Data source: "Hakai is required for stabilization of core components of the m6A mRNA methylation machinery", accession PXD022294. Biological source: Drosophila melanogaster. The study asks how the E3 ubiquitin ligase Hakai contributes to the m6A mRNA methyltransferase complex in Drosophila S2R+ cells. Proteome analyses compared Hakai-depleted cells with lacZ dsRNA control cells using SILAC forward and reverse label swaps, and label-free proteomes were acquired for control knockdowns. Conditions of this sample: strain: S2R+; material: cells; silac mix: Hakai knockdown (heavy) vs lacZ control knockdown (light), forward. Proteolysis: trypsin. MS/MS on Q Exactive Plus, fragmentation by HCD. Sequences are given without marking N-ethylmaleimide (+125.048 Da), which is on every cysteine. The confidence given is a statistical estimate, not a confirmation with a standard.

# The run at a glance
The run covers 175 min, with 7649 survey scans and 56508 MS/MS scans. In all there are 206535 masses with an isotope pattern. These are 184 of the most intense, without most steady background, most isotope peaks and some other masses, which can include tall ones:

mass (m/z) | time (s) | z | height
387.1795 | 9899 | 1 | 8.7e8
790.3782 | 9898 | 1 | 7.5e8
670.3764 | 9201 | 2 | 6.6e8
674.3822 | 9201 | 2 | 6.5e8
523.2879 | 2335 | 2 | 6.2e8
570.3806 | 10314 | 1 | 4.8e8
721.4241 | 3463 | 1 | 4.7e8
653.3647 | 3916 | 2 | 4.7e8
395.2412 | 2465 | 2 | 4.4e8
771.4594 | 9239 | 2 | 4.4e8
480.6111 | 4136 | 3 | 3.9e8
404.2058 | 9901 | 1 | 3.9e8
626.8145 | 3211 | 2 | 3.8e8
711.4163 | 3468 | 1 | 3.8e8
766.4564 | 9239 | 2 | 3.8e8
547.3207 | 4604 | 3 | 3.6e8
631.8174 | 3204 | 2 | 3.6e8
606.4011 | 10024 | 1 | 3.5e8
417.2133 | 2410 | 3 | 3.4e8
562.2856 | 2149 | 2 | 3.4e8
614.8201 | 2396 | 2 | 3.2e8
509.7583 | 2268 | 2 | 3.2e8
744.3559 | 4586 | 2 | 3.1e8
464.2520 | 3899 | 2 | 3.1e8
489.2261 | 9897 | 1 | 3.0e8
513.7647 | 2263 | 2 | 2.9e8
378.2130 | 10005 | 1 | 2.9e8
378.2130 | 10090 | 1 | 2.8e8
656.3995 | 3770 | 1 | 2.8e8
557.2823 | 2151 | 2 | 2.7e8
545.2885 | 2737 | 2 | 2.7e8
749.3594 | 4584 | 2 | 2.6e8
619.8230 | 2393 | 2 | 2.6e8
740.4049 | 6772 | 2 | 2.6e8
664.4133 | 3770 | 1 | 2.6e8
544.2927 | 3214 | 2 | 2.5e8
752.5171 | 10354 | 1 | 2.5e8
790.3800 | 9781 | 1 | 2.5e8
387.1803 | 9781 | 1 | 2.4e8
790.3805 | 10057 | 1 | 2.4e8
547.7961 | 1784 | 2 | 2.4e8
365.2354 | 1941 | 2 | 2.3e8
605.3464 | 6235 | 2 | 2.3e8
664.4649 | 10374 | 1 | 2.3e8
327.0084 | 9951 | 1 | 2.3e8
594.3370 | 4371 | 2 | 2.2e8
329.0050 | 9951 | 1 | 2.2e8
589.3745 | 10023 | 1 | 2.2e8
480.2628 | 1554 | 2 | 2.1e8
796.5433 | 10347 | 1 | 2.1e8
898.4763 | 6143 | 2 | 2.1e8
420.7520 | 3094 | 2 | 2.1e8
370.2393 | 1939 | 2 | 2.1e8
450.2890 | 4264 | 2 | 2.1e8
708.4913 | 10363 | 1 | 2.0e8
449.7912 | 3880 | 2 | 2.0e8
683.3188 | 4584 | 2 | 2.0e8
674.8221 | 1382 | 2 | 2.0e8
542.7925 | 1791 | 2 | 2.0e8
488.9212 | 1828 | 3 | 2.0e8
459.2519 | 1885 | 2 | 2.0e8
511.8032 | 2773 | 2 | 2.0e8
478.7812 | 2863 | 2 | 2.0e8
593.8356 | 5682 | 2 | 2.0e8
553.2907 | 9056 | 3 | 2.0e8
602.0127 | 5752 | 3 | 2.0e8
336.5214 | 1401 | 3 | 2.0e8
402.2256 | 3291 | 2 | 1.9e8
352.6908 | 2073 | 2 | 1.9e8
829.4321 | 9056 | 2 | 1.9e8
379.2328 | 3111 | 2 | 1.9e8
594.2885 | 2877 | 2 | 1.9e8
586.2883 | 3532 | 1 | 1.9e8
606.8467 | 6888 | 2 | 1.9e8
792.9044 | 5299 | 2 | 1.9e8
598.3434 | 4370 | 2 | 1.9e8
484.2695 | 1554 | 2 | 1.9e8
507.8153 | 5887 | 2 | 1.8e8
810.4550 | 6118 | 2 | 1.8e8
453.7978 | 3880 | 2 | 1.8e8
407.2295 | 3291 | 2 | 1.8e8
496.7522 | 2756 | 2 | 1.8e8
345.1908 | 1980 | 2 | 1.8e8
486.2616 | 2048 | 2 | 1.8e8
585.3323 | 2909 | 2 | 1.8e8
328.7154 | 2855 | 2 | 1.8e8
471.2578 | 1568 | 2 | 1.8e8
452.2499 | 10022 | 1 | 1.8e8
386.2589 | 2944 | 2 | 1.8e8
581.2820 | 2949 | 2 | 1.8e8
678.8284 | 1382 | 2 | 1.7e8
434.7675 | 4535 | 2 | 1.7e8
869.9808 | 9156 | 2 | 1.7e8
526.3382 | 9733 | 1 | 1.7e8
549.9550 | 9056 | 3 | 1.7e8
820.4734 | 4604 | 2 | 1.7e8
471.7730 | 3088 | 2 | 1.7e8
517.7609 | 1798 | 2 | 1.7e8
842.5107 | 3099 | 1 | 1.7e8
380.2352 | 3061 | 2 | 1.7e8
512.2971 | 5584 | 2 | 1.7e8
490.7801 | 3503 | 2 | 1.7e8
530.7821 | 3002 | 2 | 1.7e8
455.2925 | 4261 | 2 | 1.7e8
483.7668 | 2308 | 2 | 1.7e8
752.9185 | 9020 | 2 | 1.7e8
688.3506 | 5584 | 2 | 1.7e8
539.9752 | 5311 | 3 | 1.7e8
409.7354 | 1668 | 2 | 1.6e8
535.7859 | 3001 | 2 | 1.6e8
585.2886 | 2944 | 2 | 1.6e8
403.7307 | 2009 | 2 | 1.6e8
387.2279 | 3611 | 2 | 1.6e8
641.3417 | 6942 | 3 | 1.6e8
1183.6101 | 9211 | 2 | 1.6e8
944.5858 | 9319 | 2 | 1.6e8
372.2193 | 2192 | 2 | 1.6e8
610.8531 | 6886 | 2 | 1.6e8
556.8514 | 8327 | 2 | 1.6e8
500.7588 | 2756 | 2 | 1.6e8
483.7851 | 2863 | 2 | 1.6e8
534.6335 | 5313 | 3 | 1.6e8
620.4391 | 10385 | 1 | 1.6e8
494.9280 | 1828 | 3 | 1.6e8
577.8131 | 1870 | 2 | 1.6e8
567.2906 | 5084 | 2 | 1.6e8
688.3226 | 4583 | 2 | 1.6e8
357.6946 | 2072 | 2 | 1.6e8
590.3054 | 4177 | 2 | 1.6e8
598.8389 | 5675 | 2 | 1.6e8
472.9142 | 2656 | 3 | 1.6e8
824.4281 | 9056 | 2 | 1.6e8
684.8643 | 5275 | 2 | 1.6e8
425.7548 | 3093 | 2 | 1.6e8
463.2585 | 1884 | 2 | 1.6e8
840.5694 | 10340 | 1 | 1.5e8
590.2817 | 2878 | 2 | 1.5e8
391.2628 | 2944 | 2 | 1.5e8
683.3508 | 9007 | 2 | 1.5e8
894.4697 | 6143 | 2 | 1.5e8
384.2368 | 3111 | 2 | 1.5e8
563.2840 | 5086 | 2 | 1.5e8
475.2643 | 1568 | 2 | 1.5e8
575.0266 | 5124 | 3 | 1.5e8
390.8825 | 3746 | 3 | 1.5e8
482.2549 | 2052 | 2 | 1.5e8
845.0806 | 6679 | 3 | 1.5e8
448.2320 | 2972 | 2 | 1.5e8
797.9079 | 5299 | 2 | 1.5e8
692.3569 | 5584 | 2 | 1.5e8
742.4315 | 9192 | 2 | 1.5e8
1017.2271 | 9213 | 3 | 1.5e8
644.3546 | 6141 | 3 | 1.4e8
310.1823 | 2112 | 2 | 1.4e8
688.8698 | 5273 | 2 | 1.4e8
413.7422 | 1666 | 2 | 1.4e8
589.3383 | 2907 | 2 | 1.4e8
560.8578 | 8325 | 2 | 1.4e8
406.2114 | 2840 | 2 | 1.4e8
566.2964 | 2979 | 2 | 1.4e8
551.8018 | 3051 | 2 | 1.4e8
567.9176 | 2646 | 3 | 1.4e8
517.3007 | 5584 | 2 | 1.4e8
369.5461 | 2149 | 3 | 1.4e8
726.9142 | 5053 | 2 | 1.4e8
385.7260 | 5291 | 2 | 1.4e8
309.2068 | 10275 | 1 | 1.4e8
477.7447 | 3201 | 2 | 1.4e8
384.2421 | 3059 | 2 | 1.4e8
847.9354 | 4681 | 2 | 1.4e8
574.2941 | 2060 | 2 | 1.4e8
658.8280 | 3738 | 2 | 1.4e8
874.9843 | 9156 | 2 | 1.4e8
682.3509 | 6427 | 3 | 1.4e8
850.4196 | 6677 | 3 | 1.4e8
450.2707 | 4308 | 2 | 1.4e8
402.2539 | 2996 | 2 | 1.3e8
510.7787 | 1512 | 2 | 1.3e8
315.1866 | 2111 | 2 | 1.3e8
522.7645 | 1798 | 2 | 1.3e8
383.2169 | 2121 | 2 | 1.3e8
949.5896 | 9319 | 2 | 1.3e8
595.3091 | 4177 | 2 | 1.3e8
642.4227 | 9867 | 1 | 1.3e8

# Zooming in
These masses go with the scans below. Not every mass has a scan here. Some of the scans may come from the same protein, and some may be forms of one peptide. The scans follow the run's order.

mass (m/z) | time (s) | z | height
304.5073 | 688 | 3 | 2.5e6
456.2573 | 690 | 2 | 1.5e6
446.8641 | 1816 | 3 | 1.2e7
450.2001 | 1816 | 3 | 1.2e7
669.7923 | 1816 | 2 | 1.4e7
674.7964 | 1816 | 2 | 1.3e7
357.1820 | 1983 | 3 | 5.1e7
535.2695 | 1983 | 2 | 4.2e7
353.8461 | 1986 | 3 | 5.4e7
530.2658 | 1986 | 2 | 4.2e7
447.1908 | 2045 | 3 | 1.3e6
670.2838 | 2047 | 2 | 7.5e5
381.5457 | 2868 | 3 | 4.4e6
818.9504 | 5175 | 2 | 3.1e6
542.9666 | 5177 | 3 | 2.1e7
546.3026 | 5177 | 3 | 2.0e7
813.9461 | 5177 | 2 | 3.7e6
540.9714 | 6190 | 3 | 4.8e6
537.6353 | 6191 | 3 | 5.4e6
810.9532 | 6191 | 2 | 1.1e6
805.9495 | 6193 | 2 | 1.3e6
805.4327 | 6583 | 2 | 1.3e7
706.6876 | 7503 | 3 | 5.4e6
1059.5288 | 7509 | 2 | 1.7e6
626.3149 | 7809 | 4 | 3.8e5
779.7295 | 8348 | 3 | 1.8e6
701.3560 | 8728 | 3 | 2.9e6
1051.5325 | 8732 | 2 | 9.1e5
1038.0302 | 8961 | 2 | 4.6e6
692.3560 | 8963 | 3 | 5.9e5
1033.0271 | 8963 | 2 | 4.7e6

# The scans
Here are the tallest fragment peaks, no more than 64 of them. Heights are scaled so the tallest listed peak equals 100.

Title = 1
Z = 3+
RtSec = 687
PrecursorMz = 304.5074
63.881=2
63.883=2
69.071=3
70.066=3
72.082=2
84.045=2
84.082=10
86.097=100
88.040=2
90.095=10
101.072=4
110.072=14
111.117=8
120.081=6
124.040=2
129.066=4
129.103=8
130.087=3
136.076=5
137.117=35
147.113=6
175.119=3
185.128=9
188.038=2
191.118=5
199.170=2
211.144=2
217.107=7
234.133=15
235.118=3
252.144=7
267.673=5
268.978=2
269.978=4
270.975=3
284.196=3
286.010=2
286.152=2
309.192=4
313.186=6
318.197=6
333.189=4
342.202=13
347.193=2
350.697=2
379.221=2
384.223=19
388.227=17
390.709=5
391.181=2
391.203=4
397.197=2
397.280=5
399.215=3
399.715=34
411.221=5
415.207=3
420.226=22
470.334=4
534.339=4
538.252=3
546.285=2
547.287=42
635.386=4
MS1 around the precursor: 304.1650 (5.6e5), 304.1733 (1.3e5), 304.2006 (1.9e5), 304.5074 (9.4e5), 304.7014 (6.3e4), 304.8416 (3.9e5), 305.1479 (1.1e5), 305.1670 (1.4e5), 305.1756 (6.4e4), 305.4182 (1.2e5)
Proposed peptide: LDK[Label:13C(6)15N(2)]YAQR[Label:13C(6)15N(4)] [99%]
Ions assigned:
ion	m/z
y1+ +R[Label:13C(6)15N(4)]	185.128
y2+ +Q	313.186
y3+ +A	384.223
y4+ +Y	547.287
y5++ +K[Label:13C(6)15N(2)]	342.202
y6++ +D	399.715
y6-H2O++	390.709
y6-NH3++	391.203
int. DK[Label:13C(6)15N(2)]	252.144
int. DK[Label:13C(6)15N(2)]Y	415.207
imm. Q-NH3	84.045
imm. L/I	86.097
imm. D	88.040
imm. Q	101.072
imm. Y	136.076

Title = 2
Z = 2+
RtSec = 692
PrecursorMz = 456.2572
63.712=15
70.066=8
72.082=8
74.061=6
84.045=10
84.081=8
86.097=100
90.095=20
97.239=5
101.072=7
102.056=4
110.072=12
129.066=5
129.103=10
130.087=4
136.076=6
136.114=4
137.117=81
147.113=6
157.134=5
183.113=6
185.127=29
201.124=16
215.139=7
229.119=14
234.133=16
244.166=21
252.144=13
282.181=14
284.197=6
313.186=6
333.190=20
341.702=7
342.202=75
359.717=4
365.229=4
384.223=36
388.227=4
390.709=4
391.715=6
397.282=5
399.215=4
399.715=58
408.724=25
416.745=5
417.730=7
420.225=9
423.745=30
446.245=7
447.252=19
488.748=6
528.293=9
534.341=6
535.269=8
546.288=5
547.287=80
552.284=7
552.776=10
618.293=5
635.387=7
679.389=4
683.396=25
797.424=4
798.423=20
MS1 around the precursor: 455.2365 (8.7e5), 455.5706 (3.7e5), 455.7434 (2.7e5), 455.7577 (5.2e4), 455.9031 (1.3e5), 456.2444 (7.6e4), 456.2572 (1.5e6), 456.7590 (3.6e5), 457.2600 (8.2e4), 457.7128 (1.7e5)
The same neutral mass as scan 1, in a different charge state and at about the same time. Recurring here: that scan's y1+, y2+, y3+, y4+, y5++ and y6++.
Proposed peptide: LDK[Label:13C(6)15N(2)]YAQR[Label:13C(6)15N(4)] [99%]
Ions assigned:
ion	m/z
y1+ +R[Label:13C(6)15N(4)]	185.127
y2+ +Q	313.186
y3+ +A	384.223
y4+ +Y	547.287
y5+ +K[Label:13C(6)15N(2)]	683.396
y5++	342.202
y6+ +D	798.423
y6++	399.715
b2+ +LD	229.119
b3+ +K[Label:13C(6)15N(2)]	365.229
b4+ +Y	528.293
y6-H2O++	390.709
a2+	201.124
precursor-H2O++	447.252
int. DK[Label:13C(6)15N(2)]	252.144
imm. Q-NH3	84.045
imm. L/I	86.097
imm. Q	101.072
imm. Y	136.076

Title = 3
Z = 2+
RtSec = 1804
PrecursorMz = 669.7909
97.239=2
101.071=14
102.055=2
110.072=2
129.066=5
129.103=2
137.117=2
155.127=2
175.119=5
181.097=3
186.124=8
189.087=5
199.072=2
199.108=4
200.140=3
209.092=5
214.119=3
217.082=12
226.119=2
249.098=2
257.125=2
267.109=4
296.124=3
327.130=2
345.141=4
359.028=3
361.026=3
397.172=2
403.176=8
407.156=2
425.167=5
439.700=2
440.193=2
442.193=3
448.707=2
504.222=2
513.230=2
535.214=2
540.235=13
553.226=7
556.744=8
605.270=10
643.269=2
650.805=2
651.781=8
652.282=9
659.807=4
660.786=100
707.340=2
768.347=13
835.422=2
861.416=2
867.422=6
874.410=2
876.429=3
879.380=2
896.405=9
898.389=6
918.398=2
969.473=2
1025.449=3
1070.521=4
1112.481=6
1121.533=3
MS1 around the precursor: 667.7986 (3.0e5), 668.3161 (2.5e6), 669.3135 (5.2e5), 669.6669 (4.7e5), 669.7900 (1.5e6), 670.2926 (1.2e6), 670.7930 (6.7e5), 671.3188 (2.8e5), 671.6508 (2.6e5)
Proposed peptide: EPSEQVEHCR [99%]
Ions assigned:
ion	m/z
y1+ +R	175.119
y2+ +C	403.176
y3+ +H	540.235
y5+ +VE	768.347
y6+ +Q	896.405
y6++	448.707
y7+ +E	1025.449
y7++	513.230
y8+ +S	1112.481
y8++	556.744
y9++ +P	605.270
y6-NH3+	879.380
y6-H2O++	439.700
y6-NH3++	440.193
y7-H2O++	504.222
b2-H2O+	209.092
b3-H2O+	296.124
b4-H2O+	425.167
b5-H2O+	553.226
b8-H2O+	918.398
a1+	102.055
a2+	199.108
precursor-H2O++	660.786
int. SE-CO	189.087
int. SE-H2O	199.072
int. SE	217.082
int. EH-H2O	249.098
int. EH	267.109
int. SEQ-H2O	327.130
int. SEQ	345.141
int. PSEQ	442.193
imm. Q	101.071
imm. H	110.072

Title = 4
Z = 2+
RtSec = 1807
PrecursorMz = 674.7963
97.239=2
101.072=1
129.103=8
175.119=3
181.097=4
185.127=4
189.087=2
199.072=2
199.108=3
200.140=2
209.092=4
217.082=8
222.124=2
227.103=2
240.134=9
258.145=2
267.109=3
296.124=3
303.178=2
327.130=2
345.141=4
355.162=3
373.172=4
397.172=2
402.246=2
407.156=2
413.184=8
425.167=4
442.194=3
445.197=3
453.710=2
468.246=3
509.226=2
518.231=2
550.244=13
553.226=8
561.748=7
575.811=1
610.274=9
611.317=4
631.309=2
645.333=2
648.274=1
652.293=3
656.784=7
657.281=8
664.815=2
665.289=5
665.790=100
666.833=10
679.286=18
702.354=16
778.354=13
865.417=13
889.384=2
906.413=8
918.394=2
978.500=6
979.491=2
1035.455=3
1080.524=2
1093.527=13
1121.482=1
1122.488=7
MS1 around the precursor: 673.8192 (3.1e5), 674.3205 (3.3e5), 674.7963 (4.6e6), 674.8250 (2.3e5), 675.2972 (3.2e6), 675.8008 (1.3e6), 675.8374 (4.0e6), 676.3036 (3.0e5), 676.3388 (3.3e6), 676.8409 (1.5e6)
Relative to scan 3, this peptide measures about 10.01 Da heavier. Shifted by that mass: that scan's y1+ to 185.127, y2+ to 413.184, y3+ to 550.244, y5+ to 778.354, y6+ to 906.413.
Proposed peptide: EPSEQVEHCR[Label:13C(6)15N(4)] [99%]
Ions assigned:
ion	m/z
y1+ +R[Label:13C(6)15N(4)]	185.127
y2+ +C	413.184
y3+ +H	550.244
y4+ +E	679.286
y5+ +V	778.354
y6+ +Q	906.413
y6++	453.710
y7+ +E	1035.455
y7++	518.231
y8+ +S	1122.488
y8++	561.748
y9++ +P	610.274
b2+ +EP	227.103
y6-NH3+	889.384
y6-NH3++	445.197
y7-H2O++	509.226
b2-H2O+	209.092
b3-H2O+	296.124
b4-H2O+	425.167
b5-H2O+	553.226
b6-H2O+	652.293
b8-H2O+	918.394
a2+	199.108
precursor-H2O++	665.790
int. SE-CO	189.087
int. SE-H2O	199.072
int. SE	217.082
int. EH	267.109
int. SEQ-H2O	327.130
int. SEQ	345.141
int. PSEQ	442.194
imm. Q	101.072

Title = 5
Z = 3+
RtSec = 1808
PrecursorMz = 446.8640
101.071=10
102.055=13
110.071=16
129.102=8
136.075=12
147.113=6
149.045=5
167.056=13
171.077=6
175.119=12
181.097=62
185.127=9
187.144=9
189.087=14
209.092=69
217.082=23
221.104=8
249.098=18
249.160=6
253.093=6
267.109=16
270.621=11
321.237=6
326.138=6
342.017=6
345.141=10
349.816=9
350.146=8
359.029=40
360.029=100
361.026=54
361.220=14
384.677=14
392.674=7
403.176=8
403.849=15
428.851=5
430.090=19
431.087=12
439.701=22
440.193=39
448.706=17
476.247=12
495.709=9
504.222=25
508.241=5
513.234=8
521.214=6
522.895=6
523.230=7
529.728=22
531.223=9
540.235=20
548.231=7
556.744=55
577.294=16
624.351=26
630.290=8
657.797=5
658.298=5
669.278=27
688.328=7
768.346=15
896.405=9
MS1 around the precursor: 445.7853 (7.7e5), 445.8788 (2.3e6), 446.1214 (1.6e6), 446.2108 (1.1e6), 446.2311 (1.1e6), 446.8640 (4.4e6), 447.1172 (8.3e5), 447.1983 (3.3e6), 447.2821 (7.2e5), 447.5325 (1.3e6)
Same neutral mass as scan 3, at another charge and at about the same time. Shared peaks include that scan's y1+, y2+, y3+, y5+, y6+, y6++ and y8++.
Proposed peptide: EPSEQVEHCR [99%]
Ions assigned:
ion	m/z
y1+ +R	175.119
y2+ +C	403.176
y3+ +H	540.235
y3++	270.621
y4+ +E	669.278
y5+ +V	768.346
y5++	384.677
y6+ +Q	896.405
y6++	448.706
y8++ +SE	556.744
y9+++ +P	403.849
y4-H2O++	326.138
y6-H2O++	439.701
y6-NH3++	440.193
y7-H2O++	504.222
y8-NH3++	548.231
b2-H2O+	209.092
a1+	102.055
int. SEQ	345.141
imm. Q	101.071
imm. H	110.071

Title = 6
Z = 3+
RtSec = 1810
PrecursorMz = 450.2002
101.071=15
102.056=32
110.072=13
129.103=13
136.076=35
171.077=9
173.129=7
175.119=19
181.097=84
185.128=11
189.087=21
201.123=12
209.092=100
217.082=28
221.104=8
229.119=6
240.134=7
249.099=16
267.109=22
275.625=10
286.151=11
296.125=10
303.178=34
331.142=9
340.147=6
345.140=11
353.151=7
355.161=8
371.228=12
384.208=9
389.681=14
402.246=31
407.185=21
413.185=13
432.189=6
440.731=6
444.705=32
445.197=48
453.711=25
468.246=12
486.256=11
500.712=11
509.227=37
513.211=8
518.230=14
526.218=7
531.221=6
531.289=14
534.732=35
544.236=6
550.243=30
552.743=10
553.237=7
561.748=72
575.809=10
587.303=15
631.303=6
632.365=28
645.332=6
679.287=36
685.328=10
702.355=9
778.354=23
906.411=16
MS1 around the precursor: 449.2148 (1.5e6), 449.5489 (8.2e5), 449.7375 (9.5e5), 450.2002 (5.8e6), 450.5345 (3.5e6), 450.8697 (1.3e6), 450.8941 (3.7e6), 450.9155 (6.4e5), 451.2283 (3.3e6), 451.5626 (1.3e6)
Same neutral mass as scan 4, in a different charge state and at about the same time. Recurring here: that scan's y2+, y3+, y4+, y5+, y6+, y6++, y7++ and y8++.
Proposed peptide: EPSEQVEHCR[Label:13C(6)15N(4)] [99%]
Ions assigned:
ion	m/z
y1+ +R[Label:13C(6)15N(4)]	185.128
y2+ +C	413.185
y3+ +H	550.243
y3++	275.625
y4+ +E	679.287
y4++	340.147
y5+ +V	778.354
y5++	389.681
y6+ +Q	906.411
y6++	453.711
y7++ +E	518.230
y8++ +S	561.748
y9+++ +P	407.185
y3-NH3++	267.109
y4-H2O++	331.142
y6-H2O++	444.705
y6-NH3++	445.197
y7-H2O++	509.227
y8-H2O++	552.743
y8-NH3++	553.237
b2-H2O+	209.092
b3-H2O+	296.125
a1+	102.056
int. SE-CO	189.087
int. VE-CO	201.123
int. SE	217.082
int. VE	229.119
int. SEQ	345.140
imm. Q	101.071
imm. H	110.072

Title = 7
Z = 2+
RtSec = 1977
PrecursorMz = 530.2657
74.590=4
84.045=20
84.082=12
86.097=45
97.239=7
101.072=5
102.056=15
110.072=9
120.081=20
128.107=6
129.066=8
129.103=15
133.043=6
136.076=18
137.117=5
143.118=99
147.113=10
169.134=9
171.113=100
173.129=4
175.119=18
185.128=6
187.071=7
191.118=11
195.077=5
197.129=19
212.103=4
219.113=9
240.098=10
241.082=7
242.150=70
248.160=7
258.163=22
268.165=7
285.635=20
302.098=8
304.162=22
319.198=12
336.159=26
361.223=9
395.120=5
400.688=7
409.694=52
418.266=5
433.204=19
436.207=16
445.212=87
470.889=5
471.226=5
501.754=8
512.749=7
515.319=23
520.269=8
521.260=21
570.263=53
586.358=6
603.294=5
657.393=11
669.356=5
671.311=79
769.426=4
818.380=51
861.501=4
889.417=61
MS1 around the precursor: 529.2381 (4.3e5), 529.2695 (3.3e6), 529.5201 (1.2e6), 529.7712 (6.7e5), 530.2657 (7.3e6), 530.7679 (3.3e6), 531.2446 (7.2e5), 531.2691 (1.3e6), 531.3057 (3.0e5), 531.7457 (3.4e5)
Proposed peptide: GLAFTHEER [99%]
Ions assigned:
ion	m/z
y1+ +R	175.119
y2+ +E	304.162
y3+ +E	433.204
y4+ +H	570.263
y4++	285.635
y5+ +T	671.311
y5++	336.159
y6+ +F	818.380
y6++	409.694
y7+ +A	889.417
y7++	445.212
y8++ +L	501.754
b2+ +GL	171.113
b3+ +A	242.150
y6-H2O++	400.688
y7-H2O++	436.207
a2+	143.118
precursor-H2O++	521.260
int. LA	185.128
int. AF-CO	191.118
int. AF	219.113
imm. E-H2O	84.045
imm. L/I	86.097
imm. E	102.056
imm. H	110.072
imm. F	120.081

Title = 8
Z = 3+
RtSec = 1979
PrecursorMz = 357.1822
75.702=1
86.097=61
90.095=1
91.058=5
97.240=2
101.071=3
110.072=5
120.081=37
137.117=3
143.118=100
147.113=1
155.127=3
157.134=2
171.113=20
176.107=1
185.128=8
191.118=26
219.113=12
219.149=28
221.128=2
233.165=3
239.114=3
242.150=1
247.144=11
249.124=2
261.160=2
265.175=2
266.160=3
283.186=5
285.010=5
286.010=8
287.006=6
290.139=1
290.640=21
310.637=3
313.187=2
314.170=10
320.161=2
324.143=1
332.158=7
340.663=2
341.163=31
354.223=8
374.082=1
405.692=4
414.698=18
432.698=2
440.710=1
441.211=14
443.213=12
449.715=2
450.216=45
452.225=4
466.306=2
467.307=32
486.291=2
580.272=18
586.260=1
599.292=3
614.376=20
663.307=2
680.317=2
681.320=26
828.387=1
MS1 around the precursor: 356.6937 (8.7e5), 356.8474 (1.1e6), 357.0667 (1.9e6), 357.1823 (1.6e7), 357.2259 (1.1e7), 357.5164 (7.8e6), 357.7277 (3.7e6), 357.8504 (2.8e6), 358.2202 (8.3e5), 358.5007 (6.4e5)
Relative to scan 7, the neutral mass is about 10.01 Da heavier. The peaks in common include scan 7's b2+ and b3+. Shifted by that mass, divided by the ion's charge: scan 7's y1+ to 185.128, y2+ to 314.170, y3+ to 443.213, y4+ to 580.272, y4++ to 290.640.
Proposed peptide: GLAFTHEER[Label:13C(6)15N(4)] [99%]
Ions assigned:
ion	m/z
y1+ +R[Label:13C(6)15N(4)]	185.128
y2+ +E	314.170
y3+ +E	443.213
y4+ +H	580.272
y4++	290.640
y5+ +T	681.320
y5++	341.163
y6+ +F	828.387
y6++	414.698
y7++ +A	450.216
b2+ +GL	171.113
b3+ +A	242.150
y5-H2O+	663.307
y5-H2O++	332.158
y6-H2O++	405.692
y7-H2O++	441.211
a2+	143.118
int. AF-CO	191.118
int. AF	219.113
int. FT-CO	221.128
int. TH	239.114
int. FT	249.124
int. AFT	320.161
imm. L/I	86.097
imm. H	110.072
imm. F	120.081

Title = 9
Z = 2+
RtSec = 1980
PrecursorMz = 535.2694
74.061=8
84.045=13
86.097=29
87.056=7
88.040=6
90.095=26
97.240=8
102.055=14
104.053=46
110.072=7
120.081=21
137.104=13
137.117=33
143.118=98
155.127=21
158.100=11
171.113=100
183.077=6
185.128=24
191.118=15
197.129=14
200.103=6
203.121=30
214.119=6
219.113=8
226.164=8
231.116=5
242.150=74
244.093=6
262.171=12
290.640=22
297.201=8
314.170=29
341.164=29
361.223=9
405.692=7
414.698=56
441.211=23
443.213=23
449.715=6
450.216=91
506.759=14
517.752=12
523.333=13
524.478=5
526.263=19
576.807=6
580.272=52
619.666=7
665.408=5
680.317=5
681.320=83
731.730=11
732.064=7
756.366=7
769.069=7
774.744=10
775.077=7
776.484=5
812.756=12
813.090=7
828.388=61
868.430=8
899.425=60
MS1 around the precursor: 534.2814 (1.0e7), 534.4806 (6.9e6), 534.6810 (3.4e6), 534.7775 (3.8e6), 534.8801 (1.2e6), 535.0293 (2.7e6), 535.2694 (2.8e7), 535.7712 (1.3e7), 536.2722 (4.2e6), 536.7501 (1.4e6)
The same neutral mass as scan 8, in a different charge state and at about the same time. The peaks in common include that scan's y3+, y4+, y4++, y5+, y5++, y6+, y6++ and y7++.
Proposed peptide: GLAFTHEER[Label:13C(6)15N(4)] [99%]
Ions assigned:
ion	m/z
y1+ +R[Label:13C(6)15N(4)]	185.128
y2+ +E	314.170
y3+ +E	443.213
y4+ +H	580.272
y4++	290.640
y5+ +T	681.320
y5++	341.164
y6+ +F	828.388
y6++	414.698
y7+ +A	899.425
y7++	450.216
y8++ +L	506.759
b2+ +GL	171.113
b3+ +A	242.150
b7+	756.366
y6-H2O++	405.692
y7-H2O++	441.211
a2+	143.118
precursor-H2O++	526.263
int. AF-CO	191.118
int. AF	219.113
imm. T	74.061
imm. E-H2O	84.045
imm. L/I	86.097
imm. E	102.055
imm. H	110.072
imm. F	120.081

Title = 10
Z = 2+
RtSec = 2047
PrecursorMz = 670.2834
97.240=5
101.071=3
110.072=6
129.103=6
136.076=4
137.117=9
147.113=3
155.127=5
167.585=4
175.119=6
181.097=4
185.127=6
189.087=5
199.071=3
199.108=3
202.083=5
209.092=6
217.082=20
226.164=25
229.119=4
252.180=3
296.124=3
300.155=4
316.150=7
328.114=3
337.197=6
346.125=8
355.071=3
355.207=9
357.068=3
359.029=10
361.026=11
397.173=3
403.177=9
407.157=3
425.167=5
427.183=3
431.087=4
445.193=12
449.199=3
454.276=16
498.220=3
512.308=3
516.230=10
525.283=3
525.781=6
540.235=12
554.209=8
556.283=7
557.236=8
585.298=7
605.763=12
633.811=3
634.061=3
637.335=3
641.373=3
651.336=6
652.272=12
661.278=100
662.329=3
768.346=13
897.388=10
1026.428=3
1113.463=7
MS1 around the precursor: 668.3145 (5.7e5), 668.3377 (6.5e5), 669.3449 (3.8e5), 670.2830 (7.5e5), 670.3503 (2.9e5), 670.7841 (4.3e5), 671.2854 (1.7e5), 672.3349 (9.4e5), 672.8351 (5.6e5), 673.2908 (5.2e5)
Against scan 5, this peptide measures about 0.98 Da heavier. Recurring here: that scan's y1+, y2+, y3+ and y5+. Moved by the same mass, divided by the ion's charge: scan 5's y6+ to 897.388, y6++ to 449.199, y8++ to 557.236.
Proposed peptide: EPSEQ[Deamidated]VEHCR [99%]
Ions assigned:
ion	m/z
y1+ +R	175.119
y2+ +C	403.177
y3+ +H	540.235
y5+ +VE	768.346
y6+ +Q[Deamidated]	897.388
y6++	449.199
y7+ +E	1026.428
y8+ +S	1113.463
y8++	557.236
y9++ +P	605.763
b2-H2O+	209.092
b3-H2O+	296.124
b4-H2O+	425.167
b5-H2O+	554.209
a2+	199.108
precursor-H2O++	661.278
int. SE-CO	189.087
int. SE-H2O	199.071
int. SE	217.082
int. Q[Deamidated]V	229.119
int. SEQ[Deamidated]-H2O	328.114
int. SEQ[Deamidated]	346.125
int. SEQ[Deamidated]V	445.193
imm. H	110.072

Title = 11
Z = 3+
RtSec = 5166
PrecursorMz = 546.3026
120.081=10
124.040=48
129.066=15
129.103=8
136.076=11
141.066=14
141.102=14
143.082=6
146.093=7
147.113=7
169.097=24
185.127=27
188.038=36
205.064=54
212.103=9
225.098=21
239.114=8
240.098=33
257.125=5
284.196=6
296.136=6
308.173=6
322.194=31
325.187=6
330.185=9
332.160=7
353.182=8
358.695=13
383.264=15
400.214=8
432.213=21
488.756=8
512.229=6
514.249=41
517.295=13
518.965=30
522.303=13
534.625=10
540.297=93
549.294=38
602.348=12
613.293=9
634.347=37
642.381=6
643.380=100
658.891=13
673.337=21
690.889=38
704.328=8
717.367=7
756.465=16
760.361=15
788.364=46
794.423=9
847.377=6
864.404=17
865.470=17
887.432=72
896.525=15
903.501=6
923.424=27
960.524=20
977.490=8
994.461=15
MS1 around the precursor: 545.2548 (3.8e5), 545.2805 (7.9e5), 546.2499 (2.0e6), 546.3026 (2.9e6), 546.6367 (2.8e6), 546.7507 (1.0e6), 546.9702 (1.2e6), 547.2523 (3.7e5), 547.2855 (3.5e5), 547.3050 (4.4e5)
Proposed peptide: QQLGIHGM[Oxidation]LPYVVR[Label:13C(6)15N(4)] [99%]
Ions assigned:
ion	m/z
y1+ +R[Label:13C(6)15N(4)]	185.127
y2+ +V	284.196
y3+ +V	383.264
y5+ +PY	643.380
y5++	322.194
y6+ +L	756.465
y7+ +M[Oxidation]	903.501
y8+ +G	960.524
y9++ +H	549.294
y11++ +GI	634.347
y12++ +L	690.889
b2+ +QQ	257.125
y8-CH4SO+	896.525
y9-CH4SO++	517.295
y11-CH4SO++	602.348
y12-CH4SO++	658.891
b2-H2O+	239.114
b2-NH3+	240.098
b3-NH3+	353.182
b5-H2O+	522.303
b6-H2O++	330.185
b7-NH3+	717.367
b7-H2O++	358.695
b8-NH3+	864.404
b8-H2O++	432.213
b9-NH3+	977.490
b9-H2O++	488.756
precursor-H2O+++	540.297
int. GM[Oxidation]	205.064
int. GIH	308.173
imm. Y	136.076

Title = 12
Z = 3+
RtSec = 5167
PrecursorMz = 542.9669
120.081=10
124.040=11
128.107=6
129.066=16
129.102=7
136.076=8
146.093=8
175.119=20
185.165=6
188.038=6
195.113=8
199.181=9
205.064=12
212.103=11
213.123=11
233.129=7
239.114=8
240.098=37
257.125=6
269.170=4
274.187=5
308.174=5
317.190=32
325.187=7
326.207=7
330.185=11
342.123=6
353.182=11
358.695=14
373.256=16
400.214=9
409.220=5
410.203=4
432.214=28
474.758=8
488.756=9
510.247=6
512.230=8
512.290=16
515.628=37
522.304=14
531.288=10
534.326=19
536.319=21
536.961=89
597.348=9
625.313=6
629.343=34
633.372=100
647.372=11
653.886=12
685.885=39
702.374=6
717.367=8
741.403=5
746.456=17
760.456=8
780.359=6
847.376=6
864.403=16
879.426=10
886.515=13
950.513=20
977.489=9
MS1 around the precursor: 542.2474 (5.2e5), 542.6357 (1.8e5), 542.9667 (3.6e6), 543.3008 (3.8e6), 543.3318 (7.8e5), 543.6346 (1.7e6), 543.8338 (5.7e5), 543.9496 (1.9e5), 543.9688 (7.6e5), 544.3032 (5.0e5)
Compared with scan 11, this peptide measures about 10.01 Da lighter. Shared peaks include that scan's b2+. Shifted by that mass, divided by the ion's charge: that scan's y1+ to 175.119, y2+ to 274.187, y3+ to 373.256, y5+ to 633.372, y5++ to 317.190.
Proposed peptide: QQLGIHGM[Oxidation]LPYVVR [99%]
Ions assigned:
ion	m/z
y1+ +R	175.119
y2+ +V	274.187
y3+ +V	373.256
y4+ +Y	536.319
y5+ +P	633.372
y5++	317.190
y6+ +L	746.456
y8+ +GM[Oxidation]	950.513
y11++ +GIH	629.343
y12++ +L	685.885
b2+ +QQ	257.125
y8-CH4SO+	886.515
y11-CH4SO++	597.348
y12-CH4SO++	653.886
y13-NH3++	741.403
b2-H2O+	239.114
b2-NH3+	240.098
b3-NH3+	353.182
b4-H2O+	409.220
b4-NH3+	410.203
b5-H2O+	522.304
b6-H2O++	330.185
b7-NH3+	717.367
b7-H2O++	358.695
b8-NH3+	864.403
b8-H2O++	432.214
b9-NH3+	977.489
b9-H2O++	488.756
precursor-H2O+++	536.961
int. GM[Oxidation]	205.064
int. GIH	308.174
int. HGM[Oxidation]	342.123
imm. Y	136.076

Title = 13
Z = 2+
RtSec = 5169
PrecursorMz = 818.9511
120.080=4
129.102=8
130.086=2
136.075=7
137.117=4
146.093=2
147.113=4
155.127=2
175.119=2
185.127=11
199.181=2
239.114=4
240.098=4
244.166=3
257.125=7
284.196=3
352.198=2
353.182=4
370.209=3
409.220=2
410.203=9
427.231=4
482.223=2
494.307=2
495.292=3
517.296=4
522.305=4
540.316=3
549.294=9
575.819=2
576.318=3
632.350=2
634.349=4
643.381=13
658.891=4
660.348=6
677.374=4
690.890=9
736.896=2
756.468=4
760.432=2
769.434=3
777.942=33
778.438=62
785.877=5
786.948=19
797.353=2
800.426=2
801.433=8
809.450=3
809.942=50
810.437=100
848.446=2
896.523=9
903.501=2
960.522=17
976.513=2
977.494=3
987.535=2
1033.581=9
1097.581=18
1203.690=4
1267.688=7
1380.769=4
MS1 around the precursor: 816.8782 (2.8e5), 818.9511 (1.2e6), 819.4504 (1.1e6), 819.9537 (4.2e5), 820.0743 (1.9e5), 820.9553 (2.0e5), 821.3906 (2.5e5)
Same neutral mass as scan 11, at another charge and at about the same time. Recurring here: that scan's y2+, y5+, y6+, y7+, y8+, y9++, y11++ and y12++.
Proposed peptide: QQLGIHGM[Oxidation]LPYVVR[Label:13C(6)15N(4)] [99%]
Ions assigned:
ion	m/z
y1+ +R[Label:13C(6)15N(4)]	185.127
y2+ +V	284.196
y5+ +PYV	643.381
y6+ +L	756.468
y7+ +M[Oxidation]	903.501
y8+ +G	960.522
y9+ +H	1097.581
y9++	549.294
y11+ +GI	1267.688
y11++	634.349
y12+ +L	1380.769
y12++	690.890
b2+ +QQ	257.125
b3+ +L	370.209
b4+ +G	427.231
b5+ +I	540.316
b6+ +H	677.374
y8-CH4SO+	896.523
y9-CH4SO+	1033.581
y9-CH4SO++	517.296
y11-CH4SO+	1203.690
y12-CH4SO++	658.891
b2-H2O+	239.114
b2-NH3+	240.098
b3-H2O+	352.198
b3-NH3+	353.182
b4-H2O+	409.220
b4-NH3+	410.203
b5-H2O+	522.305
b6-NH3+	660.348
b9-H2O+	976.513
b9-NH3+	977.494
precursor-CH4SO++	786.948
precursor-H2O++	809.942
precursor-NH3++	810.437
imm. Y	136.075

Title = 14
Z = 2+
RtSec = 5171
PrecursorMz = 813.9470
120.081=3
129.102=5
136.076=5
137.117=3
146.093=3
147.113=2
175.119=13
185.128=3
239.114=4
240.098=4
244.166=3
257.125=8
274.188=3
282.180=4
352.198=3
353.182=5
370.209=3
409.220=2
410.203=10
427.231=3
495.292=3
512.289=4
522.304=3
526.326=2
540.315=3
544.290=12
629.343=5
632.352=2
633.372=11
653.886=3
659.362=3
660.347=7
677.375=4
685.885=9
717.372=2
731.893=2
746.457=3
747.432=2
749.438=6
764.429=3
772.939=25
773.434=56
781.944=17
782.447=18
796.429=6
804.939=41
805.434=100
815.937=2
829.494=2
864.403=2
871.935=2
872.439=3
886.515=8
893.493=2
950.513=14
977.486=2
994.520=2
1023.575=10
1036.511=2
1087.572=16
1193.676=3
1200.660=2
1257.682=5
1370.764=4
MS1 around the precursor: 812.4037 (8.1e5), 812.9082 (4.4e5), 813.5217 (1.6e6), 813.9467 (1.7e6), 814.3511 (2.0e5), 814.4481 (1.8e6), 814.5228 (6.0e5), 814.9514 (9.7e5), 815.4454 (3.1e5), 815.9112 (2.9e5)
Same neutral mass as scan 12, at another charge and at about the same time. Shared peaks include scan 12's b2+, y1+, y2+, y5+, y6+, y8+, y11++ and y12++.
Proposed peptide: QQLGIHGM[Oxidation]LPYVVR [99%]
Ions assigned:
ion	m/z
y1+ +R	175.119
y2+ +V	274.188
y5+ +PYV	633.372
y6+ +L	746.457
y7+ +M[Oxidation]	893.493
y8+ +G	950.513
y9+ +H	1087.572
y9++	544.290
y10+ +I	1200.660
y11+ +G	1257.682
y11++	629.343
y12+ +L	1370.764
y12++	685.885
b2+ +QQ	257.125
b3+ +L	370.209
b4+ +G	427.231
b5+ +I	540.315
b6+ +H	677.375
b9+ +GM[Oxidation]L	994.520
y7-CH4SO+	829.494
y8-CH4SO+	886.515
y9-CH4SO+	1023.575
y9-CH4SO++	512.289
y11-CH4SO+	1193.676
y12-CH4SO++	653.886
b2-H2O+	239.114
b2-NH3+	240.098
b3-H2O+	352.198
b3-NH3+	353.182
b4-H2O+	409.220
b4-NH3+	410.203
b5-H2O+	522.304
b6-H2O+	659.362
b6-NH3+	660.347
b7-NH3+	717.372
b8-NH3+	864.403
b9-NH3+	977.486
precursor-CH4SO++	781.944
precursor-H2O++	804.939
precursor-NH3++	805.434
imm. Y	136.076
precursor-CH4SO++ M+1	782.447

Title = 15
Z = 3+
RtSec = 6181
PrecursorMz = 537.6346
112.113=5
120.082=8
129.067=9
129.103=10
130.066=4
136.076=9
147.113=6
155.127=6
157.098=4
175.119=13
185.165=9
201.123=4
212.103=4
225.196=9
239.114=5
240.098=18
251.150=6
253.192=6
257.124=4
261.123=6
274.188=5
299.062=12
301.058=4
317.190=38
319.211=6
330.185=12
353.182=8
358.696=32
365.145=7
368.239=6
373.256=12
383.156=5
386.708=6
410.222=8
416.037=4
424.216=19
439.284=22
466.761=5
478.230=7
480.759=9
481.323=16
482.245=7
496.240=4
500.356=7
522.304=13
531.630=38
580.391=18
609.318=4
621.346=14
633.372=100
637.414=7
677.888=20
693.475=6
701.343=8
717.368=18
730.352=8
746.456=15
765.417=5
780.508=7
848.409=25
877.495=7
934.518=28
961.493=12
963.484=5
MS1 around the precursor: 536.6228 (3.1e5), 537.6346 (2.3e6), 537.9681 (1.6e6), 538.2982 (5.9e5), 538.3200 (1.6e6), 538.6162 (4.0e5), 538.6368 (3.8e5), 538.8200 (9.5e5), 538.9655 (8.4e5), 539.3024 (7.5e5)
Against scan 12, this peptide measures about 16.00 Da lighter. Shared peaks include scan 12's b2+, y1+, y2+, y3+, y5+, y5++ and y6+. Moved by the same mass, divided by the ion's charge: scan 12's y8+ to 934.518, y11++ to 621.346, y12++ to 677.888.
Proposed peptide: QQLGIHGMLPYVVR [99%]
Ions assigned:
ion	m/z
y1+ +R	175.119
y2+ +V	274.188
y3+ +V	373.256
y5+ +PY	633.372
y5++	317.190
y6+ +L	746.456
y7+ +M	877.495
y8+ +G	934.518
y11++ +GIH	621.346
y12++ +L	677.888
b2+ +QQ	257.124
b2-H2O+	239.114
b2-NH3+	240.098
b3-NH3+	353.182
b5-H2O+	522.304
b6-H2O++	330.185
b7-NH3+	717.368
b7-H2O++	358.696
b8-NH3+	848.409
b8-H2O++	424.216
b9-NH3+	961.493
b9-H2O++	480.759
precursor-H2O+++	531.630
int. IH	251.150
int. PY	261.123
imm. Y	136.076

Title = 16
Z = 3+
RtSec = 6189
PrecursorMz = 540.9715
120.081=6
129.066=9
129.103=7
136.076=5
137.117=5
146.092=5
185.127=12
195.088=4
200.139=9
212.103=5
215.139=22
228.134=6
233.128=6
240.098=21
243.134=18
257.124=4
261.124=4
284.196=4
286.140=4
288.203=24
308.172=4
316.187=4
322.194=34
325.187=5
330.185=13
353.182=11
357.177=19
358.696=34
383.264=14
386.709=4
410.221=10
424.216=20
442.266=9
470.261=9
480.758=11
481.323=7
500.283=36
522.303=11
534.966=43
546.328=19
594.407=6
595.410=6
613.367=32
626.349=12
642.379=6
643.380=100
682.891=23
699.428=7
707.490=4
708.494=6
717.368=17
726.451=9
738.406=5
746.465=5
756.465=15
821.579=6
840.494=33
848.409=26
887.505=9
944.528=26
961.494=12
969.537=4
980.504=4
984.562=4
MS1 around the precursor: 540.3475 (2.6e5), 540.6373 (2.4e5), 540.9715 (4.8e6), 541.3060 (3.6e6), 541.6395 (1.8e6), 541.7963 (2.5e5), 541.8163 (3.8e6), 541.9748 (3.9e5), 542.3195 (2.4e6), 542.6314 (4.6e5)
Relative to scan 15, this peptide measures about 10.01 Da heavier. The peaks in common include that scan's b2+. Moved by the same mass, divided by the ion's charge: that scan's y1+ to 185.127, y2+ to 284.196, y3+ to 383.264, y5+ to 643.380, y5++ to 322.194.
Proposed peptide: QQLGIHGMLPYVVR[Label:13C(6)15N(4)] [99%]
Ions assigned:
ion	m/z
y1+ +R[Label:13C(6)15N(4)]	185.127
y2+ +V	284.196
y3+ +V	383.264
y4+ +Y	546.328
y5+ +P	643.380
y5++	322.194
y6+ +L	756.465
y7+ +M	887.505
y8+ +G	944.528
y11++ +GIH	626.349
y12++ +L	682.891
b2+ +QQ	257.124
y13-NH3++	738.406
b2-NH3+	240.098
b3-NH3+	353.182
b5-H2O+	522.303
b6-H2O++	330.185
b7-NH3+	717.368
b7-H2O++	358.696
b8-NH3+	848.409
b8-H2O++	424.216
b9-NH3+	961.494
b9-H2O++	480.758
precursor-H2O+++	534.966
int. HG	195.088
int. PY-CO	233.128
int. PY	261.124
int. GIH	308.172
imm. Y	136.076

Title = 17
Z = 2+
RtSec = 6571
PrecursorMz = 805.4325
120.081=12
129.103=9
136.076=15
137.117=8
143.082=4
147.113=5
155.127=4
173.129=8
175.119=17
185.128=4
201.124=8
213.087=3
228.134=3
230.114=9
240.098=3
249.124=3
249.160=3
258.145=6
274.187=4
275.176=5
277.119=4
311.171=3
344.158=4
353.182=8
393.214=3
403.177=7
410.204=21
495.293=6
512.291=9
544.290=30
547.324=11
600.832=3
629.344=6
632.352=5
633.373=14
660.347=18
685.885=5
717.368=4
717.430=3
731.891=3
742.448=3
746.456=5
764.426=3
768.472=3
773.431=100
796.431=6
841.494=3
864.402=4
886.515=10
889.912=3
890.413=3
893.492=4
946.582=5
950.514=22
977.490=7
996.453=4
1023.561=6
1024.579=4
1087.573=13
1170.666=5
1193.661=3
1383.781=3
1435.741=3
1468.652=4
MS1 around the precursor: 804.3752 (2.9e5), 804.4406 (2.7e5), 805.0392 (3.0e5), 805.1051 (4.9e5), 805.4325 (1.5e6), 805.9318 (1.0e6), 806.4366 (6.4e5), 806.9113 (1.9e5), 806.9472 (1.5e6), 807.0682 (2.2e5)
Compared with scan 12, the neutral mass is about 17.03 Da lighter. Recurring here: scan 12's y1+, y2+, y5+, y6+, y8+, y11++ and y12++. Moved by the same mass: scan 12's b2+ to 240.098.
Proposed peptide: [Gln->pyro-Glu]-QQLGIHGM[Oxidation]LPYVVR [99%]
Ions assigned:
ion	m/z
y1+ +R	175.119
y2+ +V	274.187
y5+ +PYV	633.373
y6+ +L	746.456
y7+ +M[Oxidation]	893.492
y8+ +G	950.514
y9+ +H	1087.573
y9++	544.290
y10++ +I	600.832
y11++ +G	629.344
y12++ +L	685.885
b2+ +[Gln->pyro-Glu]-QQ	240.098
b3+ +L	353.182
b4+ +G	410.204
b6+ +IH	660.347
b7+ +G	717.368
b8+ +M[Oxidation]	864.402
b9+ +L	977.490
b13+	1435.741
y8-CH4SO+	886.515
y9-CH4SO++	512.291
a6+	632.352
precursor-CH4SO++	773.431
precursor-H2O++	796.431
imm. Y	136.076

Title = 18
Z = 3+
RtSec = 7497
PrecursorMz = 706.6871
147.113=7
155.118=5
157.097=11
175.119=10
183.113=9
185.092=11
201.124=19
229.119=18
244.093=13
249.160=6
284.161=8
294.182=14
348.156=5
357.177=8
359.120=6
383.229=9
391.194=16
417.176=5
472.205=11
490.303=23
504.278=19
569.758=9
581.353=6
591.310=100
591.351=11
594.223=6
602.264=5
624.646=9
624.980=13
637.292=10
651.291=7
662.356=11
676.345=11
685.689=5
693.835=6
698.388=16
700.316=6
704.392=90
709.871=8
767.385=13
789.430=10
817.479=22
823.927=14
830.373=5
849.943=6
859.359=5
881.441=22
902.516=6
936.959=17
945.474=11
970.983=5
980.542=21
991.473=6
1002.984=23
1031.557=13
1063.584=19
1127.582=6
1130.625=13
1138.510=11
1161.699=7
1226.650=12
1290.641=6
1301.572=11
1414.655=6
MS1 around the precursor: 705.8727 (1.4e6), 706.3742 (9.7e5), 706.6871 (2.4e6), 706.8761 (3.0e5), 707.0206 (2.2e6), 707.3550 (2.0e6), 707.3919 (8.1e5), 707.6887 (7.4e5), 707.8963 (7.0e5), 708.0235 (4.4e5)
Proposed peptide: LDQDLDKYM[Oxidation]YLISLSER [99%]
Ions assigned:
ion	m/z
y1+ +R	175.119
y3+ +SE	391.194
y4+ +L	504.278
y5+ +S	591.310
y6+ +I	704.392
y7+ +L	817.479
y8+ +Y	980.542
y9+ +M[Oxidation]	1127.582
y10+ +Y	1290.641
y11++ +K	709.871
y12++ +D	767.385
y13++ +L	823.927
y14++ +D	881.441
y15++ +Q	945.474
y16++ +D	1002.984
b2+ +LD	229.119
b3+ +Q	357.177
b4+ +D	472.205
b6+ +LD	700.316
b8+ +KY	991.473
b9+ +M[Oxidation]	1138.510
b9++	569.758
b10+ +Y	1301.572
b10++	651.291
b11+ +L	1414.655
y9-CH4SO+	1063.584
y10-CH4SO+	1226.650
y15-NH3++	936.959
y16-CH4SO++	970.983
a2+	201.124
int. DQ	244.093
int. DQD	359.120
int. KYM[Oxidation]Y	602.264

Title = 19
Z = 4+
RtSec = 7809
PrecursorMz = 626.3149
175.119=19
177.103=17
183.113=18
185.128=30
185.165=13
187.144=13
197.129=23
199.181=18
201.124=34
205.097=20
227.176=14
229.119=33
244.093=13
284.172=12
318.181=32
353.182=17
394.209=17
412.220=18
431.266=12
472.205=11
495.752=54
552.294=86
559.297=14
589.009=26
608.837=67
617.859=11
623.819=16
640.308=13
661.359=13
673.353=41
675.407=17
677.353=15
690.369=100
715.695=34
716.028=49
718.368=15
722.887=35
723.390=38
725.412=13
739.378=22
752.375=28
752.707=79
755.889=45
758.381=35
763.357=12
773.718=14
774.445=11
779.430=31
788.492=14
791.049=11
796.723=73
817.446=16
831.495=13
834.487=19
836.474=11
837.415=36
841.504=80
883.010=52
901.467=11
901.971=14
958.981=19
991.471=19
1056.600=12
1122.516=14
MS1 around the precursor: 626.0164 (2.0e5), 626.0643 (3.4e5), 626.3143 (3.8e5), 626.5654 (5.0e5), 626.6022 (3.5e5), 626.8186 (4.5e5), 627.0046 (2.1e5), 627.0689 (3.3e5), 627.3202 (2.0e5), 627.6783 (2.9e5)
Proposed peptide: LDQDLDKYMYLISLSERNER via the M+1 peak [99%]
Ions assigned:
ion	m/z
y1+ +R	175.119
y8++	495.752
y9++ +I	552.294
y10++ +L	608.837
y11++ +Y	690.369
y12++ +M	755.889
y13++ +Y	837.415
y14++ +K	901.467
y15++ +D	958.981
y16+++ +L	677.353
y17+++ +D	715.695
y18+++ +Q	758.381
y19+++ +D	796.723
b2+ +LD	229.119
b4+ +QD	472.205
b8+	991.471
b9+ +M	1122.516
a2+	201.124
int. LI-CO	199.181
int. LI	227.176
int. DQ	244.093
y17+++ M+1	716.028
y14++ M+1	901.971

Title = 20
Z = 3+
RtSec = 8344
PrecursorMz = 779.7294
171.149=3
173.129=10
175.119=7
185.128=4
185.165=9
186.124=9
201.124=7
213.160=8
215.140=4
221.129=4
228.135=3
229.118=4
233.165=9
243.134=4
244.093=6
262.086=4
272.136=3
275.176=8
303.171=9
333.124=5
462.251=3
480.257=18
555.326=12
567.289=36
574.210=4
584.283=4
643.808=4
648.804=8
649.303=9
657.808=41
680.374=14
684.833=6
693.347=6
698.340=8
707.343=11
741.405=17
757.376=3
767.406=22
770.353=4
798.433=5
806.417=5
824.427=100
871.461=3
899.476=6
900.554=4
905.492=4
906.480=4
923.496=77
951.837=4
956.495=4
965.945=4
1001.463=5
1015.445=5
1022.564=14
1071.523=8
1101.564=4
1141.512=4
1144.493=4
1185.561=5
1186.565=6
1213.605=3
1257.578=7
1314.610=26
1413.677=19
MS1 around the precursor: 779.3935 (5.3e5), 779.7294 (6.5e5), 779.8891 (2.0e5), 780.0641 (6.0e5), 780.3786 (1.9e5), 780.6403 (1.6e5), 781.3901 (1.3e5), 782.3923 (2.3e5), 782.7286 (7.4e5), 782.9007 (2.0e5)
Proposed peptide: DRLGLWGTGDNEVVGSLSGFTR via the M+1 peak [99%]
Ions assigned:
ion	m/z
y1+ +R	175.119
y4+ +GFT	480.257
y5+ +S	567.289
y6+ +L	680.374
y7+ +S	767.406
y8+ +G	824.427
y9+ +V	923.496
y9++	462.251
y10+ +V	1022.564
b2+ +DR	272.136
b5+ +LGL	555.326
b6+ +W	741.405
b7+ +G	798.433
b8+ +T	899.476
b9+ +G	956.495
b10+ +D	1071.523
b11+ +N	1185.561
b12+ +E	1314.610
b12++	657.808
b13+ +V	1413.677
b13++	707.343
y8-H2O+	806.417
y9-H2O+	905.492
b11-H2O++	584.283
b12-H2O++	648.804
b13-H2O++	698.340
int. SL-CO	173.129
int. SL	201.124
int. EV	229.118
int. NE	244.093
b12-H2O++ M+1	649.303
b11+ M+1	1186.565

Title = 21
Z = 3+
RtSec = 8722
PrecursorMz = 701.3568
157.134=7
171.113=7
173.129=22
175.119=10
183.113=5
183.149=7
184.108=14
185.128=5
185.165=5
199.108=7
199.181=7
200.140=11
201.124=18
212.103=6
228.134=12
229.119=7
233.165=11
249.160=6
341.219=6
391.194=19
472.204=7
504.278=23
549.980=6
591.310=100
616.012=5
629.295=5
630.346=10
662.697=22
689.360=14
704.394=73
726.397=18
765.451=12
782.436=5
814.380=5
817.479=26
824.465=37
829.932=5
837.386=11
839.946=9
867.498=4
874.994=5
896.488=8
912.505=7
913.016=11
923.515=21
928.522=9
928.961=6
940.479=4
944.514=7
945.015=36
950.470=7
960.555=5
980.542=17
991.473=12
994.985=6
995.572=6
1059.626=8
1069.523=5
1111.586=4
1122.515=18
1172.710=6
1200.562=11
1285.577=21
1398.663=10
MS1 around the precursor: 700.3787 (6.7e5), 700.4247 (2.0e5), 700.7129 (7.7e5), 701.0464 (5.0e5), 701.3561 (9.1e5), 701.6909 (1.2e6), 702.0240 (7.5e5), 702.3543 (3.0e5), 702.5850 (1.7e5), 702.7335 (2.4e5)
Against scan 18, this peptide measures about 15.99 Da lighter. Shared peaks include scan 18's b8+, y1+, y3+, y4+, y5+, y6+, y7+ and y8+. Shifted by that mass, divided by the ion's charge: scan 18's b9+ to 1122.515, b10+ to 1285.577, b11+ to 1398.663, y9+ to 1111.586, y16++ to 994.985.
Proposed peptide: LDQDLDKYMYLISLSER [99%]
Ions assigned:
ion	m/z
y1+ +R	175.119
y3+ +SE	391.194
y4+ +L	504.278
y5+ +S	591.310
y6+ +I	704.394
y7+ +L	817.479
y8+ +Y	980.542
y9+ +M	1111.586
y16++	994.985
b2+ +LD	229.119
b4+ +QD	472.204
b8+	991.473
b9+ +M	1122.515
b10+ +Y	1285.577
b11+ +L	1398.663
y15-NH3++	928.961
a2+	201.124

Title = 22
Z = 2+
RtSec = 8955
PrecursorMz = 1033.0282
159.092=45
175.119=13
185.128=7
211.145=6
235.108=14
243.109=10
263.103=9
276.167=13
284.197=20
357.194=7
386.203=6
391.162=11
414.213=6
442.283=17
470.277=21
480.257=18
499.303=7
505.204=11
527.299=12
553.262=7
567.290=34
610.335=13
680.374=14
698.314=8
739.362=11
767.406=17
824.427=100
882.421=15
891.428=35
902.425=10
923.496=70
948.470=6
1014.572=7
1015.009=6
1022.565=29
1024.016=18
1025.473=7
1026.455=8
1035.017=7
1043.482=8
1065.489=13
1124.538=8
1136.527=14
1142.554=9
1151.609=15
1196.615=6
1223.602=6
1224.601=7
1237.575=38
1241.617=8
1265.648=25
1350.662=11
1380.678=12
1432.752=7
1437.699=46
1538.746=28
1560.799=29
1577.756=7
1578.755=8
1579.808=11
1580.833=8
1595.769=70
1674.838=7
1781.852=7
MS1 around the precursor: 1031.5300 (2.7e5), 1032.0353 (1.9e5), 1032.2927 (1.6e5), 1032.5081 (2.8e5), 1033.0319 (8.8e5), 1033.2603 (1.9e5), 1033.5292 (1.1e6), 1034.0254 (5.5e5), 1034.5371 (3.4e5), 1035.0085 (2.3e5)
Proposed peptide: LGLWGTGDNEVVGSLSGFTR [99%]
Ions assigned:
ion	m/z
y1+ +R	175.119
y2+ +T	276.167
y4+ +GF	480.257
y5+ +S	567.290
y6+ +L	680.374
y7+ +S	767.406
y8+ +G	824.427
y9+ +V	923.496
y10+ +V	1022.565
y11+ +E	1151.609
y12+ +N	1265.648
y13+ +D	1380.678
y14+ +G	1437.699
y15+ +T	1538.746
y16+ +G	1595.769
y17+ +W	1781.852
y17++	891.428
b3+ +LGL	284.197
b4+ +W	470.277
b5+ +G	527.299
b10+	1043.482
b11+ +V	1142.554
b12+ +V	1241.617
y16-H2O+	1577.756
y16-NH3+	1578.755
y17-H2O++	882.421
b6-H2O+	610.335
b10-H2O+	1025.473
b10-NH3+	1026.455
b11-H2O+	1124.538
b12-H2O+	1223.602
b12-NH3+	1224.601
a4+	442.283
a5+	499.303
precursor-H2O++	1024.016
int. GLW	357.194
int. GLWG	414.213
imm. W	159.092
Looks chimeric with: DFQNPLITAYYSVDYQK (2+), giving b2+ 263.103, b3+ 391.162, b4+ 505.204, y4+ 553.262, y6+ 739.362, y7+ 902.425, y8+ 1065.489, y9+ 1136.527, y10+ 1237.575, y11+ 1350.662, y13+ 1560.799, y14+ 1674.838

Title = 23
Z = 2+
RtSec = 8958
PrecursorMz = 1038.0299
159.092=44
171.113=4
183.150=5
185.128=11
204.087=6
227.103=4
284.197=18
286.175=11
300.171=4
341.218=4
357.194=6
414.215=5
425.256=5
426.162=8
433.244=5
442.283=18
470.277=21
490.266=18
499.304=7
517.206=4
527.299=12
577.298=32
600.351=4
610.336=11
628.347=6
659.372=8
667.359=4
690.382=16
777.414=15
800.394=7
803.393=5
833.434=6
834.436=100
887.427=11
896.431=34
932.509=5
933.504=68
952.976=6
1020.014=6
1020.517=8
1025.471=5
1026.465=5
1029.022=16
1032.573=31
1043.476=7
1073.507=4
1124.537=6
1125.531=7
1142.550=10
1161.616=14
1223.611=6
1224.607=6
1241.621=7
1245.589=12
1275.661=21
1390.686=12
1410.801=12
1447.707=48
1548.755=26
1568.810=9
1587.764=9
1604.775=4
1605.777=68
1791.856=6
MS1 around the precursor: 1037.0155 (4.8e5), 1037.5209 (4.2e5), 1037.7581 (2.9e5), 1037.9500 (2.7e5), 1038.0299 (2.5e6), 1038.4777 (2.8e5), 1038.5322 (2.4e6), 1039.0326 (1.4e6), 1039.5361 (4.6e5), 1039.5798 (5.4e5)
Against scan 22, the neutral mass is about 10.00 Da heavier. Recurring here: that scan's b3+, b4+, b5+, b10+, b11+ and b12+. Shifted by that mass: scan 22's y1+ to 185.128, y2+ to 286.175, y4+ to 490.266, y5+ to 577.298, y6+ to 690.382.
Proposed peptide: LGLWGTGDNEVVGSLSGFTR[Label:13C(6)15N(4)] [99%]
Ions assigned:
ion	m/z
y1+ +R[Label:13C(6)15N(4)]	185.128
y2+ +T	286.175
y3+ +F	433.244
y4+ +G	490.266
y5+ +S	577.298
y6+ +L	690.382
y7+ +S	777.414
y8+ +G	834.436
y9+ +V	933.504
y10+ +V	1032.573
y11+ +E	1161.616
y12+ +N	1275.661
y13+ +D	1390.686
y14+ +G	1447.707
y15+ +T	1548.755
y16+ +G	1605.777
y16++	803.393
y17+ +W	1791.856
y17++	896.431
y18++ +L	952.976
b2+ +LG	171.113
b3+ +L	284.197
b4+ +W	470.277
b5+ +G	527.299
b6+ +T	628.347
b8+ +GD	800.394
b10+ +NE	1043.476
b11+ +V	1142.550
b12+ +V	1241.621
y16-H2O+	1587.764
y17-H2O++	887.427
b6-H2O+	610.336
b7-H2O+	667.359
b10-H2O+	1025.471
b11-H2O+	1124.537
b11-NH3+	1125.531
b12-H2O+	1223.611
a4+	442.283
a5+	499.304
a6+	600.351
precursor-H2O++	1029.022
int. LW	300.171
int. GLW	357.194
int. GLWG	414.215
imm. W	159.092
b12-H2O+ M+1	1224.607

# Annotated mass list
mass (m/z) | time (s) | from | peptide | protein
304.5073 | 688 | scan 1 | LDK[Label:13C(6)15N(2)]YAQR[Label:13C(6)15N(4)] | Men
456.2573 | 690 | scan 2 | LDK[Label:13C(6)15N(2)]YAQR[Label:13C(6)15N(4)] | Men
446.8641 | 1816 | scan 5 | EPSEQVEHCR | Men
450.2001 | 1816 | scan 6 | EPSEQVEHCR[Label:13C(6)15N(4)] | Men
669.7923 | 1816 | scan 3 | EPSEQVEHCR | Men
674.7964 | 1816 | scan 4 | EPSEQVEHCR[Label:13C(6)15N(4)] | Men
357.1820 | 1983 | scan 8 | GLAFTHEER[Label:13C(6)15N(4)] | Men
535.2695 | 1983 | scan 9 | GLAFTHEER[Label:13C(6)15N(4)] | Men
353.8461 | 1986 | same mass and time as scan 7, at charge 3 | GLAFTHEER | Men
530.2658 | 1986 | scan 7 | GLAFTHEER | Men
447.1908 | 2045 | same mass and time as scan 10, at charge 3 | EPSEQ[Deamidated]VEHCR | Men
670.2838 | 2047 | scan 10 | EPSEQ[Deamidated]VEHCR | Men
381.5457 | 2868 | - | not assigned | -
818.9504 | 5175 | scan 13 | QQLGIHGM[Oxidation]LPYVVR[Label:13C(6)15N(4)] | Men
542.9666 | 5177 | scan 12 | QQLGIHGM[Oxidation]LPYVVR | Men
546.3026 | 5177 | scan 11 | QQLGIHGM[Oxidation]LPYVVR[Label:13C(6)15N(4)] | Men
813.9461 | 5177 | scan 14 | QQLGIHGM[Oxidation]LPYVVR | Men
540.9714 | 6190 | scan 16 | QQLGIHGMLPYVVR[Label:13C(6)15N(4)] | Men
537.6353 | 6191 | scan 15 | QQLGIHGMLPYVVR | Men
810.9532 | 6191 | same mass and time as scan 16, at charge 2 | QQLGIHGMLPYVVR[Label:13C(6)15N(4)] | Men
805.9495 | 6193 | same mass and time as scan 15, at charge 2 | QQLGIHGMLPYVVR | Men
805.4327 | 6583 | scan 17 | [Gln->pyro-Glu]-QQLGIHGM[Oxidation]LPYVVR | Men
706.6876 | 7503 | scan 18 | LDQDLDKYM[Oxidation]YLISLSER | Men
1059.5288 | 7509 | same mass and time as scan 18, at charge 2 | LDQDLDKYM[Oxidation]YLISLSER | Men
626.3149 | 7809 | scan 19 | LDQDLDKYMYLISLSERNER via the M+1 peak | Men
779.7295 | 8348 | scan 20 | DRLGLWGTGDNEVVGSLSGFTR via the M+1 peak | Men
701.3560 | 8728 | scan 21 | LDQDLDKYMYLISLSER | Men
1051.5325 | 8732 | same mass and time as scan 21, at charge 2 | LDQDLDKYMYLISLSER | Men
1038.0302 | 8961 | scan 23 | LGLWGTGDNEVVGSLSGFTR[Label:13C(6)15N(4)] | Men
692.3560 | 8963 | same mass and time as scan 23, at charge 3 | LGLWGTGDNEVVGSLSGFTR[Label:13C(6)15N(4)] | Men
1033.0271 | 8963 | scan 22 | LGLWGTGDNEVVGSLSGFTR | Men

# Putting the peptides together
- Scans 1, 2, 3, 4, 5, 6, 7, 8, 9, 10, 11, 12, 13, 14, 15, 16, 17, 18, 19, 20, 21, 22 and 23: 8 peptides of Malic enzyme (Men, Q9NIW2). These scans cover residues 193-221, 230-262 and 268-287 of its 763 residues.